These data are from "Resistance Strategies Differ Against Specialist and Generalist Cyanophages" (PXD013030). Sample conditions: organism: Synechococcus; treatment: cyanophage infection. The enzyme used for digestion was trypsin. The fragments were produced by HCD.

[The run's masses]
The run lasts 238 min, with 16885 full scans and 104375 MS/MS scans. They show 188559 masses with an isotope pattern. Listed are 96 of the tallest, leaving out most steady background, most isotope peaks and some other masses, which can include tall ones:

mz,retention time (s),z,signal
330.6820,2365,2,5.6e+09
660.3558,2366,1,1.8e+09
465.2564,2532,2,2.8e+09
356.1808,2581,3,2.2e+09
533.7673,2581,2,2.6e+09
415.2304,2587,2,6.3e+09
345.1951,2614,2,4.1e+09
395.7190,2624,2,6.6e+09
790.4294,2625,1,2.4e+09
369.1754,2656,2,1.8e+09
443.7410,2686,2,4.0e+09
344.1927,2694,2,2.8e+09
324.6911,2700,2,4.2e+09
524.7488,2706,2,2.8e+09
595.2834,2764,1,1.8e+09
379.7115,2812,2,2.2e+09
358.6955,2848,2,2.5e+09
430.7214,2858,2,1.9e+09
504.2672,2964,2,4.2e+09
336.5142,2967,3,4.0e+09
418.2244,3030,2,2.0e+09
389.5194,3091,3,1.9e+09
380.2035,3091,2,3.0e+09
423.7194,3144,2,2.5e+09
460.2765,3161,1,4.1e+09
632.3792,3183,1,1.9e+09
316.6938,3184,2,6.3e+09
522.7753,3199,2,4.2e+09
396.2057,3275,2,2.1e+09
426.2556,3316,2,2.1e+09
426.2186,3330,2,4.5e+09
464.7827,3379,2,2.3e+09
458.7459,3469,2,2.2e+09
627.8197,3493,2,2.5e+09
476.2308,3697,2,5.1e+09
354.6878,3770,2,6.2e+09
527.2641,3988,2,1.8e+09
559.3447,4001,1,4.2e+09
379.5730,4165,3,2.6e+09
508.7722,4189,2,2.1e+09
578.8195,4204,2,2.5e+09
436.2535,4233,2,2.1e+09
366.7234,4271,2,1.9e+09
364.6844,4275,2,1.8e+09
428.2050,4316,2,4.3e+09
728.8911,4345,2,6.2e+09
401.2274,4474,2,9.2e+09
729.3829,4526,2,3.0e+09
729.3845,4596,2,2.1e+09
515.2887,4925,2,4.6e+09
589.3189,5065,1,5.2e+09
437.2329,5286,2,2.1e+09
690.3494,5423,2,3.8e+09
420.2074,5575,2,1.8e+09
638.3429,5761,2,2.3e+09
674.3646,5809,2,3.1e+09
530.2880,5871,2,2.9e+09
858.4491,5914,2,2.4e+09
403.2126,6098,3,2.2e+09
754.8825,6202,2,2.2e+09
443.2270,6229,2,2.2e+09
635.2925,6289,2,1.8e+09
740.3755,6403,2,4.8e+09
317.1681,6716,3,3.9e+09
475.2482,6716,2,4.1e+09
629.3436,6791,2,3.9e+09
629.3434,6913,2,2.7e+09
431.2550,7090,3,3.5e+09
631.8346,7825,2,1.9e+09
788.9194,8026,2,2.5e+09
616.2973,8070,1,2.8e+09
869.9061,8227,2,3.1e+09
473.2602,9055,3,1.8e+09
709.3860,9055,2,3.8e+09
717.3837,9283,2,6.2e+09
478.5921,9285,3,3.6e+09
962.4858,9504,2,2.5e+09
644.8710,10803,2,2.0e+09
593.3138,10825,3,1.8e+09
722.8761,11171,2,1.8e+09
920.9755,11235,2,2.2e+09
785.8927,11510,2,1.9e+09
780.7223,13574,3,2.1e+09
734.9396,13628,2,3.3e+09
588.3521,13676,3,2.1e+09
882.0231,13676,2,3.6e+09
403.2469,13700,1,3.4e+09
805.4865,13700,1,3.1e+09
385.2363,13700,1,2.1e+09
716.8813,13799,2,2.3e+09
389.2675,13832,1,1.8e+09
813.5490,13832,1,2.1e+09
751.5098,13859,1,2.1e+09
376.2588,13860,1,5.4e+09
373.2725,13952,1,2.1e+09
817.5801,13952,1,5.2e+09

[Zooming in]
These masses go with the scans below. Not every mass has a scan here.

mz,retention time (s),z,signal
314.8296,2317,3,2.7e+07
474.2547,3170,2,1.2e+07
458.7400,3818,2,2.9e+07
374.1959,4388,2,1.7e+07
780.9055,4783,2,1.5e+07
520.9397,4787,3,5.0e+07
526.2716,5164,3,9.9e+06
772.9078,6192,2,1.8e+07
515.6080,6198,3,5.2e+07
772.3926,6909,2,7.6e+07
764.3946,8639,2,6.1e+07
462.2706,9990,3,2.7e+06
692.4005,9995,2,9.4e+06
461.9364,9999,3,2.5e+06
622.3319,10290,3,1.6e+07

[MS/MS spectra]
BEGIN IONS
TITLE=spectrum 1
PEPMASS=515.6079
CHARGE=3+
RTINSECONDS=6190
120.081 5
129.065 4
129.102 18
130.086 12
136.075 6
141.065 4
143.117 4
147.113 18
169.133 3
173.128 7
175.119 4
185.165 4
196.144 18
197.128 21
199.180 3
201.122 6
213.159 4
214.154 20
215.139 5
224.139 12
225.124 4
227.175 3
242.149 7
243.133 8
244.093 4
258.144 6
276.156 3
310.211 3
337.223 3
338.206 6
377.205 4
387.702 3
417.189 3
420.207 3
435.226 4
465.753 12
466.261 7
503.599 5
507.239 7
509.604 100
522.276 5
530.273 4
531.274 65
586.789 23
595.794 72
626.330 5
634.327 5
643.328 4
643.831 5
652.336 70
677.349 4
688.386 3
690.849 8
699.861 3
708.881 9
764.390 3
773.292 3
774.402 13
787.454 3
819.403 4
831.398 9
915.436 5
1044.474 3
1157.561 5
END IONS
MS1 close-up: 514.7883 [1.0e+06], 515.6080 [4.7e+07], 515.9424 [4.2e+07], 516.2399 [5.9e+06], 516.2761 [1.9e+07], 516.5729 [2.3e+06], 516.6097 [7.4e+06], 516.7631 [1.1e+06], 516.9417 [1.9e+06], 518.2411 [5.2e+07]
Candidate: QLLEMRPGLSGSEK
P(correct): 99%
Peak assignments: 129.10 = y1-H2O+; 130.09 = y1-NH3+; 147.11 = y1+; 173.13 = internal LS-CO; 199.18 = internal LL-CO; 201.12 = internal LS; 214.15 = a2+; 215.14 = internal LE-CO; 224.14 = b2-H2O+; 225.12 = b2-NH3+; 227.18 = internal LL; 242.15 = b2+; 243.13 = internal LE; 258.14 = y2-H2O+; 276.16 = y2+; 337.22 = b3-H2O+; 338.21 = b3-NH3+; 377.21 = b6-H2O++; 387.70 = y8++; 417.19 = internal EMR; 420.21 = y4+; 435.23 = y12+++; 465.75 = y9++; 466.26 = b4-H2O+; 507.24 = y5+; 509.60 = parent-H2O+++; 522.28 = y10-H2O++; 530.27 = internal LEMR; 531.27 = y10++; 586.79 = y11-H2O++; 595.79 = y11++; 626.33 = b12-H2O++; 643.33 = y12-H2O++; 643.83 = y12-NH3++; 652.34 = y12++; 677.35 = y7+; 690.85 = b13-H2O++; 699.86 = b13++; 708.88 = y13++; 774.40 = y8+

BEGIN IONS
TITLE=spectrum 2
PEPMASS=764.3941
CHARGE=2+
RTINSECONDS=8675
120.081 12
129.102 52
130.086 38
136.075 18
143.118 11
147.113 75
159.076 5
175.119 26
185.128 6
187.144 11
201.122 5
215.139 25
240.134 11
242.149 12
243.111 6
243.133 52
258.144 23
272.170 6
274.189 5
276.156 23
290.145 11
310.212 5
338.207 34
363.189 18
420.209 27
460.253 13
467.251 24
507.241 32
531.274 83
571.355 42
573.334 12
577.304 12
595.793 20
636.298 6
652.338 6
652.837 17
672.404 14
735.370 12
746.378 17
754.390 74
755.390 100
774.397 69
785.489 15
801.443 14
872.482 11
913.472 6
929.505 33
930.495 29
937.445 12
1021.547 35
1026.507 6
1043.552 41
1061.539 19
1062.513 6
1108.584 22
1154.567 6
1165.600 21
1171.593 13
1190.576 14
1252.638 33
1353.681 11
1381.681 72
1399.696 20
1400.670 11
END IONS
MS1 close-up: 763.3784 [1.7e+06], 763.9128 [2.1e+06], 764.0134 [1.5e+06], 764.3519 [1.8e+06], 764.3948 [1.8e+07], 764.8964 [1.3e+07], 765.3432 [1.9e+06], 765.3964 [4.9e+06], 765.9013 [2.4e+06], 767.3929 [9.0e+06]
Relative to scan 1, this peptide measures about 17.03 Da lighter. Shared peaks include scan 1's y1+, y2+, y4+, y5+, y8+, y10++, y11++ and y12++.
Candidate: [Gln->pyro-Glu]-QLLEMRPGLSGSEK
P(correct): 99%
Peak assignments: 129.10 = y1-H2O+; 130.09 = y1-NH3+; 147.11 = y1+; 201.12 = internal LS; 258.14 = y2-H2O+; 276.16 = y2+; 310.21 = a3+; 338.21 = b3+; 363.19 = y3+; 420.21 = y4+; 467.25 = b4+; 507.24 = y5+; 531.27 = y10++; 595.79 = y11++; 652.34 = y12++; 754.39 = b6+; 755.39 = parent-H2O++; 774.40 = y8+; 913.47 = y9-NH3+; 930.50 = y9+; 1021.55 = b9+; 1061.54 = y10+; 1108.58 = b10+; 1165.60 = b11+; 1190.58 = y11+; 1252.64 = b12+; 1353.68 = a13+; 1381.68 = b13+
Looks chimeric with: ELLQNGAEVLAVDR [z=2] - 175.12 = y1+; 243.13 = b2+; 290.15 = y2+; 460.25 = y4+; 573.33 = y5+; 672.40 = y6+; 801.44 = y7+; 872.48 = y8+; 929.51 = y9+; 1043.55 = y10+

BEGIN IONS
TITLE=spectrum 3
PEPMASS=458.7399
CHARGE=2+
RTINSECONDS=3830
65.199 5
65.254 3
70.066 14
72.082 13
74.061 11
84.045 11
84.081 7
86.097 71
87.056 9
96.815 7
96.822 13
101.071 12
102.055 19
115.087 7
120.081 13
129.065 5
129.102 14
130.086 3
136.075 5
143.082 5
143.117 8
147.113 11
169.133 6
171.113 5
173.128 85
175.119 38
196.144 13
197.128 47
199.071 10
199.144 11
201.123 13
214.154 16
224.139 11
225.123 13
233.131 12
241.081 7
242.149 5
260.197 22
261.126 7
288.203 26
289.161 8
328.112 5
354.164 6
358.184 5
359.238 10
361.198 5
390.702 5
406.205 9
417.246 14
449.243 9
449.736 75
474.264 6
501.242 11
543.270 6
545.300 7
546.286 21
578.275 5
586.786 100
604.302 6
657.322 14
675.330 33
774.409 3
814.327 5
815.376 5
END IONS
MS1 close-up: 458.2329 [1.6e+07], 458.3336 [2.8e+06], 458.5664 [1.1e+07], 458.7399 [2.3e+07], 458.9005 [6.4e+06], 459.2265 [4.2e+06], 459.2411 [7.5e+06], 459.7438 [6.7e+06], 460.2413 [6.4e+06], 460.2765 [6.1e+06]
Candidate: QLEEEIR
P(correct): 99%
Peak assignments: 84.05 = Imm-E-H2O; 86.10 = Imm-L/I; 101.07 = a1+; 102.06 = Imm-E; 175.12 = y1+; 214.15 = a2+; 224.14 = b2-H2O+; 225.12 = b2-NH3+; 242.15 = b2+; 288.20 = y2+; 354.16 = b3-NH3+; 417.25 = y3+; 449.74 = parent-H2O++; 546.29 = y4+; 657.32 = y5-H2O+; 675.33 = y5+

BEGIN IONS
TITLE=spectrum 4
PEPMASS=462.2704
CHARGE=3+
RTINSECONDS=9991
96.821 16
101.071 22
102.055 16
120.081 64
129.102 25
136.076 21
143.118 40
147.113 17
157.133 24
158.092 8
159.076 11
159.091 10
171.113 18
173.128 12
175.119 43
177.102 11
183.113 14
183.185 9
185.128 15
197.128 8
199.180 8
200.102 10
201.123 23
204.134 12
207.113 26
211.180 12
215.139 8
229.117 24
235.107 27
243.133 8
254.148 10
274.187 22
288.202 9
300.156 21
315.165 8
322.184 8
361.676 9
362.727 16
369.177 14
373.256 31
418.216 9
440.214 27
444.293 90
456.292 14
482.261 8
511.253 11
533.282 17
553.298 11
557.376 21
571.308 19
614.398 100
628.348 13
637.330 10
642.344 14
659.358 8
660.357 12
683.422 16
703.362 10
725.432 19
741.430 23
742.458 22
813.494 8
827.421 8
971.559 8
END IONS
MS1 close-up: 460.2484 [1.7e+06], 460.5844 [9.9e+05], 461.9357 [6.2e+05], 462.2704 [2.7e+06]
Candidate: LDALSAAQGLAVVR picked at isotope +1
P(correct): 99%
Peak assignments: 101.07 = Imm-Q; 143.12 = internal GL-CO; 157.13 = internal AL-CO; 158.09 = y1-NH3+; 159.08 = internal SA; 171.11 = internal GL; 175.12 = y1+; 185.13 = internal AL; 200.10 = internal AQ; 201.12 = a2+; 229.12 = b2+; 274.19 = y2+; 300.16 = b3+; 373.26 = y3+; 444.29 = y4+; 482.26 = b5-H2O+; 553.30 = b6-H2O+; 557.38 = y5+; 571.31 = b6+; 614.40 = y6+; 642.34 = b7+; 725.43 = y7-NH3+; 742.46 = y7+; 813.49 = y8+; 827.42 = b9+; 971.56 = y10+

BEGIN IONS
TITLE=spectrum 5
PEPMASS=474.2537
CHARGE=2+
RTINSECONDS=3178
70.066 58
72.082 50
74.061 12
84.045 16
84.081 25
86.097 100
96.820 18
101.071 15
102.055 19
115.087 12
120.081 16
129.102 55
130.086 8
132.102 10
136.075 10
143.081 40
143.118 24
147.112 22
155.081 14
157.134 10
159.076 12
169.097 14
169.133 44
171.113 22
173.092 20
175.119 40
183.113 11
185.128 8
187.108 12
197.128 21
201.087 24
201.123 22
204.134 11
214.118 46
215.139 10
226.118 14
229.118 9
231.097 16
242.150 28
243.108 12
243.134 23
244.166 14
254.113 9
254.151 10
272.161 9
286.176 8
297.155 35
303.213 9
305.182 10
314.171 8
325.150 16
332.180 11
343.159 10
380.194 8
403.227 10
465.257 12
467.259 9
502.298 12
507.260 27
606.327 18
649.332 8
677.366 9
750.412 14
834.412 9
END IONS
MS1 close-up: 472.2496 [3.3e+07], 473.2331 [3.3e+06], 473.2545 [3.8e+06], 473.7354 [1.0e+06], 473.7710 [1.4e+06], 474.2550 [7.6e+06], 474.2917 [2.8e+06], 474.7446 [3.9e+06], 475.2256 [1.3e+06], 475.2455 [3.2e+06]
Candidate: LGQM[Oxidation]VVER
P(correct): 99%
Peak assignments: 72.08 = Imm-V; 84.05 = Imm-E-H2O; 86.10 = Imm-L/I; 101.07 = Imm-Q; 102.06 = Imm-E; 143.12 = a2+; 171.11 = b2+; 175.12 = y1+; 380.19 = y6-H2O++; 403.23 = y3+; 502.30 = y4+; 649.33 = y5+; 834.41 = y7+

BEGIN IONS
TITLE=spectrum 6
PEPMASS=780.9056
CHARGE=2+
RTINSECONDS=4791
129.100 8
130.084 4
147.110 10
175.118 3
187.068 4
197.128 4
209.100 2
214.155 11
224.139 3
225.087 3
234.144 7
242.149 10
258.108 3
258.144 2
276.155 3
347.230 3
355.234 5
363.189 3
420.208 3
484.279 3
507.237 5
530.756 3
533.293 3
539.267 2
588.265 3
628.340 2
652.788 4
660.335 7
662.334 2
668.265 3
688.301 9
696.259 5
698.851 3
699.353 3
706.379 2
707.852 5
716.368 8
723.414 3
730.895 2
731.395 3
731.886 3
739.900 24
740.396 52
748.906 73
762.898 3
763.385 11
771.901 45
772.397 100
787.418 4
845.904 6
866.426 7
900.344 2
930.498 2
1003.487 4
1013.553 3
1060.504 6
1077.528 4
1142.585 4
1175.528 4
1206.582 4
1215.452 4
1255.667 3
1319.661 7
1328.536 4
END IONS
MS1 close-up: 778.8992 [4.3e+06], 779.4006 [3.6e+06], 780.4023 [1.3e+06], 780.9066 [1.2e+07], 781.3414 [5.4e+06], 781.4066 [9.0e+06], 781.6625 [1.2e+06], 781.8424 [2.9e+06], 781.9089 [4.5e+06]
Relative to scan 1, this peptide measures about 15.99 Da heavier. Shared peaks include that scan's b2+, y1+, y2+, y4+ and y5+. Moved by the same mass, divided by the ion's charge: scan 1's b13++ to 707.85, y10++ to 539.27, y12++ to 660.34.
Candidate: QLLEM[Oxidation]RPGLSGSEK
P(correct): 99%
Peak assignments: 130.08 = y1-NH3+; 147.11 = y1+; 214.16 = a2+; 224.14 = b2-H2O+; 242.15 = b2+; 258.14 = y2-H2O+; 276.16 = y2+; 355.23 = b3+; 363.19 = y3+; 420.21 = y4+; 484.28 = b4+; 507.24 = y5+; 530.76 = y10-NH3++; 539.27 = y10++; 660.34 = y12++; 698.85 = b13-H2O++; 699.35 = b13-NH3++; 707.85 = b13++; 723.41 = b6-CH4SO+; 748.91 = parent-CH4SO++; 771.90 = parent-H2O++; 772.40 = parent-NH3++; 787.42 = b6+; 930.50 = y9+; 1060.50 = y10-NH3+; 1077.53 = y10+; 1142.59 = y11-CH4SO+; 1206.58 = y11+; 1255.67 = y12-CH4SO+; 1319.66 = y12+

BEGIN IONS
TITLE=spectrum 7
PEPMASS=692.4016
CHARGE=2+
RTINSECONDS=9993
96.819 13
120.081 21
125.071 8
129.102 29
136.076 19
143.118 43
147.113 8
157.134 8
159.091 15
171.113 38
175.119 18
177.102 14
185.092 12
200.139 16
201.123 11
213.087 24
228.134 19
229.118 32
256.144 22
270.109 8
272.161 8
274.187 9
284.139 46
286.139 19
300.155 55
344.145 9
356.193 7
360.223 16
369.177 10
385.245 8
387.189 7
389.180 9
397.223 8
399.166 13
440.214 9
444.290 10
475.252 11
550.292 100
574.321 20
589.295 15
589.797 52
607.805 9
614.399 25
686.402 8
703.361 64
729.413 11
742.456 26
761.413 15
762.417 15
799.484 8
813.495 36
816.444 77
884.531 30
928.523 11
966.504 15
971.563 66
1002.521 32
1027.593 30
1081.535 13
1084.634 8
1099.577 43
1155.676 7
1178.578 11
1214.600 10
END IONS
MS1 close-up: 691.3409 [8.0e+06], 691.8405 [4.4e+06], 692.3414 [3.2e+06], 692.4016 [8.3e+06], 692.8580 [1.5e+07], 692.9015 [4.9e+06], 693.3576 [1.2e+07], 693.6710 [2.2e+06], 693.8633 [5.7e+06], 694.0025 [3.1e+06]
Candidate: LDALSAAQGLAVVR
P(correct): 99%
Peak assignments: 175.12 = y1+; 201.12 = a2+; 229.12 = b2+; 272.16 = a3+; 274.19 = y2+; 300.16 = b3+; 387.19 = internal DALS; 444.29 = y4+; 614.40 = y6+; 742.46 = y7+; 813.50 = y8+; 884.53 = y9+; 971.56 = y10+; 1084.63 = y11+; 1155.68 = y12+
Looks chimeric with: GLDPWIEVDGGVK [z=2] - 147.11 = y1+; 171.11 = b2+; 286.14 = b3+; 360.22 = y4+; 475.25 = y5+; 574.32 = y6+; 703.36 = y7+; 816.44 = y8+; 1002.52 = y9+; 1099.58 = y10+; 1214.60 = y11+

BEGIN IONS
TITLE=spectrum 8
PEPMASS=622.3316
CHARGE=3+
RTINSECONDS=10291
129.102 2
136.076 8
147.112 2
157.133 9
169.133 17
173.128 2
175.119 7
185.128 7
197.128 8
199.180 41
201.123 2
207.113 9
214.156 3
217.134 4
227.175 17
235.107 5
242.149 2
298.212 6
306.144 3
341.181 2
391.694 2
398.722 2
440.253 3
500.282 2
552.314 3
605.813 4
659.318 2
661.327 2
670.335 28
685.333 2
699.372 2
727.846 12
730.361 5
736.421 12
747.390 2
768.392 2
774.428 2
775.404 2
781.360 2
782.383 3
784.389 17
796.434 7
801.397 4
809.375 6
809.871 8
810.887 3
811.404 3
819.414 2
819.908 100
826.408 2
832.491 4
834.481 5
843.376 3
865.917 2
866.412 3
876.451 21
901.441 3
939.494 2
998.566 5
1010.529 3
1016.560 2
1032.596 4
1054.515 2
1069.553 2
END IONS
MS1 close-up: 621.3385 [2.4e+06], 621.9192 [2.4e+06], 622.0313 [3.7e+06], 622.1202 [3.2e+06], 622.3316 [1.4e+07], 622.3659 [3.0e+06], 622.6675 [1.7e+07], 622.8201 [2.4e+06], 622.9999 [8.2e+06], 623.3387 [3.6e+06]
Candidate: LLALDEREEPFTLYR
P(correct): 99%
Peak assignments: 136.08 = Imm-Y; 157.13 = internal LA-CO; 175.12 = y1+; 185.13 = internal LA; 199.18 = a2+; 227.18 = b2+; 298.21 = b3+; 398.72 = y6++; 552.31 = y4+; 605.81 = y9++; 661.33 = y10-H2O++; 670.34 = y10++; 727.85 = y11++; 784.39 = y12++; 796.43 = y6+; 819.91 = y13++; 876.45 = y14++; 1054.52 = y8+; 1069.55 = b9+

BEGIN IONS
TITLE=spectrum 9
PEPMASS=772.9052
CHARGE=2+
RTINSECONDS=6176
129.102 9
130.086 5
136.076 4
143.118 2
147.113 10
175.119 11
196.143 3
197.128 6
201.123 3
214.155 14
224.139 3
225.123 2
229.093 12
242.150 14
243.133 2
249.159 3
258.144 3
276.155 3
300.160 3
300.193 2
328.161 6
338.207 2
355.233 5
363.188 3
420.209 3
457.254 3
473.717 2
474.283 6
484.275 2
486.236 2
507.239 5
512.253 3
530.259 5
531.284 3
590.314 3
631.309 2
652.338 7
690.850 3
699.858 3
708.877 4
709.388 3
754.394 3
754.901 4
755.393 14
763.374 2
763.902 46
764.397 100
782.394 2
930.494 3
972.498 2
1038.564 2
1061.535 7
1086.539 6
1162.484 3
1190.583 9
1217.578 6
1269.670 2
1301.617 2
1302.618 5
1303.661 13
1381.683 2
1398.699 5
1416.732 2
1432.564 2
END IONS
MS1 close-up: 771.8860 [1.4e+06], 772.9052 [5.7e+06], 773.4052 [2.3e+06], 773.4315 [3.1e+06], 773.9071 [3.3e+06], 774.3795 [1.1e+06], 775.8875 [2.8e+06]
Same neutral mass as scan 1, at another charge and at about the same time. Recurring here: that scan's b2+, b13++, y1+, y2+, y4+, y5+, y12++ and y13++.
Candidate: QLLEMRPGLSGSEK
P(correct): 99%
Peak assignments: 129.10 = y1-H2O+; 130.09 = y1-NH3+; 147.11 = y1+; 201.12 = internal LS; 214.16 = a2+; 224.14 = b2-H2O+; 225.12 = b2-NH3+; 242.15 = b2+; 243.13 = internal LE; 258.14 = y2-H2O+; 276.16 = y2+; 338.21 = b3-NH3+; 355.23 = b3+; 363.19 = y3+; 420.21 = y4+; 484.28 = b4+; 507.24 = y5+; 652.34 = y12++; 690.85 = b13-H2O++; 699.86 = b13++; 708.88 = y13++; 754.39 = b6-NH3+; 763.90 = parent-H2O++; 764.40 = parent-NH3++; 930.49 = y9+; 1038.56 = b9+; 1061.54 = y10+; 1190.58 = y11+; 1269.67 = b12+; 1303.66 = y12+; 1381.68 = b13-NH3+; 1398.70 = b13+; 1416.73 = y13+

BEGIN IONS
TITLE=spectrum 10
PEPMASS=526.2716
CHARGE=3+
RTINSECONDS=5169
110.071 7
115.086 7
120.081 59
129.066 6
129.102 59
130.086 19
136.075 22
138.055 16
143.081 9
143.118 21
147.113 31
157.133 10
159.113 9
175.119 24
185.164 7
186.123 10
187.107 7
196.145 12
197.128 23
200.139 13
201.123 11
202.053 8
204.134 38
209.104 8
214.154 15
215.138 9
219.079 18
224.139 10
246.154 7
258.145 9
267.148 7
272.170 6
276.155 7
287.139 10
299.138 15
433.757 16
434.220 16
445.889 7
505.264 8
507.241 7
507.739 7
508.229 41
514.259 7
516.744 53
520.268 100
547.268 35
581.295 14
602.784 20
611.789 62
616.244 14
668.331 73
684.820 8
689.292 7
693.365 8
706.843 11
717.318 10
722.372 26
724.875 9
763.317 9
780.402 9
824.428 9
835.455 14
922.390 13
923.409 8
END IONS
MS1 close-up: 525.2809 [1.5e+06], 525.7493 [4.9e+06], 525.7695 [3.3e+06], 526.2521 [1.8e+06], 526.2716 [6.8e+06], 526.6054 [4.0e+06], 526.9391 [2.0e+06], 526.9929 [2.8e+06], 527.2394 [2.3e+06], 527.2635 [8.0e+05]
Relative to scan 1, this peptide measures about 31.99 Da heavier. The peaks in common include scan 1's y1+, y2+ and y5+. Shifted by that mass, divided by the ion's charge: scan 1's y10++ to 547.27, y11++ to 611.79, y12++ to 668.33, y12+++ to 445.89, y13++ to 724.88.
Candidate: QLLEM[Dioxidation]RPGLSGSEK
P(correct): 85%
Peak assignments: 129.10 = y1-H2O+; 130.09 = y1-NH3+; 147.11 = y1+; 214.15 = a2+; 224.14 = b2-H2O+; 258.15 = y2-H2O+; 276.16 = y2+; 445.89 = y12+++; 507.24 = y5+; 520.27 = parent-H2O+++; 547.27 = y10++; 602.78 = y11-H2O++; 611.79 = y11++; 668.33 = y12++; 706.84 = b13-H2O++; 724.88 = y13++

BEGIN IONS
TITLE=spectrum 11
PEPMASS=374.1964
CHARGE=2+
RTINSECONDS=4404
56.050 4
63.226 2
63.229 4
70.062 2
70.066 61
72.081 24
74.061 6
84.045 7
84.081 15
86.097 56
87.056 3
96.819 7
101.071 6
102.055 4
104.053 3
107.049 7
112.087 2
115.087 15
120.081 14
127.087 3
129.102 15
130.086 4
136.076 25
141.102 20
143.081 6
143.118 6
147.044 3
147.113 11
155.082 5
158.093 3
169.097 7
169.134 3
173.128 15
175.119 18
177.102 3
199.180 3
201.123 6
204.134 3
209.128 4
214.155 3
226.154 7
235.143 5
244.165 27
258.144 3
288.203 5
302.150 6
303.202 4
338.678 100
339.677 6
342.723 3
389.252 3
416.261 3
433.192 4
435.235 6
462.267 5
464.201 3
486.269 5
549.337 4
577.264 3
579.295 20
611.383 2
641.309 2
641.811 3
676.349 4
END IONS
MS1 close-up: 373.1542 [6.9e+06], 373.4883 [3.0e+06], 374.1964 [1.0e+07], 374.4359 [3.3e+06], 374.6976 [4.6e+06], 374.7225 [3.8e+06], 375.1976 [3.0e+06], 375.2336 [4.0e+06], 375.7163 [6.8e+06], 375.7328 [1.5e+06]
Candidate: APGFMPK
P(correct): 90%
Peak assignments: 70.07 = Imm-P; 84.08 = Imm-K-NH3; 104.05 = Imm-M; 120.08 = Imm-F; 127.09 = internal PG-CO; 129.10 = y1-H2O+; 130.09 = y1-NH3+; 141.10 = a2+; 147.11 = y1+; 155.08 = internal PG; 169.10 = b2+; 226.15 = y2-H2O+; 244.17 = y2+; 302.15 = internal PGF; 338.68 = y6++; 433.19 = internal PGFM; 579.30 = y5+; 676.35 = y6+

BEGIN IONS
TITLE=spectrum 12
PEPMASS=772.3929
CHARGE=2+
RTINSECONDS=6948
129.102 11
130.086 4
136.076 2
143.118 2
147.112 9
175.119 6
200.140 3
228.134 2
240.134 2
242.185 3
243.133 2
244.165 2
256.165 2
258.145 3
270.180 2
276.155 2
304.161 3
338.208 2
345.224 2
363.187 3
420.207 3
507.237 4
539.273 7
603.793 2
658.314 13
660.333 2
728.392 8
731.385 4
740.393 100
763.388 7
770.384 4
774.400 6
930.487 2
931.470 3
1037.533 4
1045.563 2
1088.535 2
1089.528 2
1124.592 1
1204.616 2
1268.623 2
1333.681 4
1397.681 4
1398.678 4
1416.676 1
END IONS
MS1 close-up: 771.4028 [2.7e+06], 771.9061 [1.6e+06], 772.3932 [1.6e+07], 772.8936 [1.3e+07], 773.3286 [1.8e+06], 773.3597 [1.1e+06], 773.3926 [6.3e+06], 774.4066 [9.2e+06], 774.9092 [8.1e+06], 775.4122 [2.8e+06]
Relative to scan 2, this peptide measures about 16.00 Da heavier. Shared peaks include scan 2's b3+, y1+, y2+, y3+, y4+, y5+, y8+ and y9+. Shifted by that mass: scan 2's b6+ to 770.38, b9+ to 1037.53, b10+ to 1124.59, b12+ to 1268.62, b13+ to 1397.68.
Candidate: [Gln->pyro-Glu]-QLLEM[Oxidation]RPGLSGSEK
P(correct): 99%
Peak assignments: 129.10 = y1-H2O+; 130.09 = y1-NH3+; 147.11 = y1+; 258.15 = y2-H2O+; 276.16 = y2+; 338.21 = b3+; 363.19 = y3+; 420.21 = y4+; 507.24 = y5+; 539.27 = y10++; 603.79 = y11++; 660.33 = y12++; 740.39 = parent-CH4SO++; 763.39 = parent-H2O++; 770.38 = b6+; 774.40 = y8+; 930.49 = y9+; 1037.53 = b9+; 1124.59 = b10+; 1268.62 = b12+; 1397.68 = b13+; 1398.68 = b13+ 13C

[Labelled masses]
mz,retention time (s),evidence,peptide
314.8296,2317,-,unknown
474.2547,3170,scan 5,LGQM[Oxidation]VVER
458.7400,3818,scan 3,QLEEEIR
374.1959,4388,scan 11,APGFMPK
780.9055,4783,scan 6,QLLEM[Oxidation]RPGLSGSEK
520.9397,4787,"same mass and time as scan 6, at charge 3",QLLEM[Oxidation]RPGLSGSEK
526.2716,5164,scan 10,QLLEM[Dioxidation]RPGLSGSEK
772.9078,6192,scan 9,QLLEMRPGLSGSEK
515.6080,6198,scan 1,QLLEMRPGLSGSEK
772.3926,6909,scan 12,[Gln->pyro-Glu]-QLLEM[Oxidation]RPGLSGSEK
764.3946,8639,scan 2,[Gln->pyro-Glu]-QLLEMRPGLSGSEK
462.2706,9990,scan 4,LDALSAAQGLAVVR picked at isotope +1
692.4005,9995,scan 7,LDALSAAQGLAVVR
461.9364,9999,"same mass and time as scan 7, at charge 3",LDALSAAQGLAVVR
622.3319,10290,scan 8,LLALDEREEPFTLYR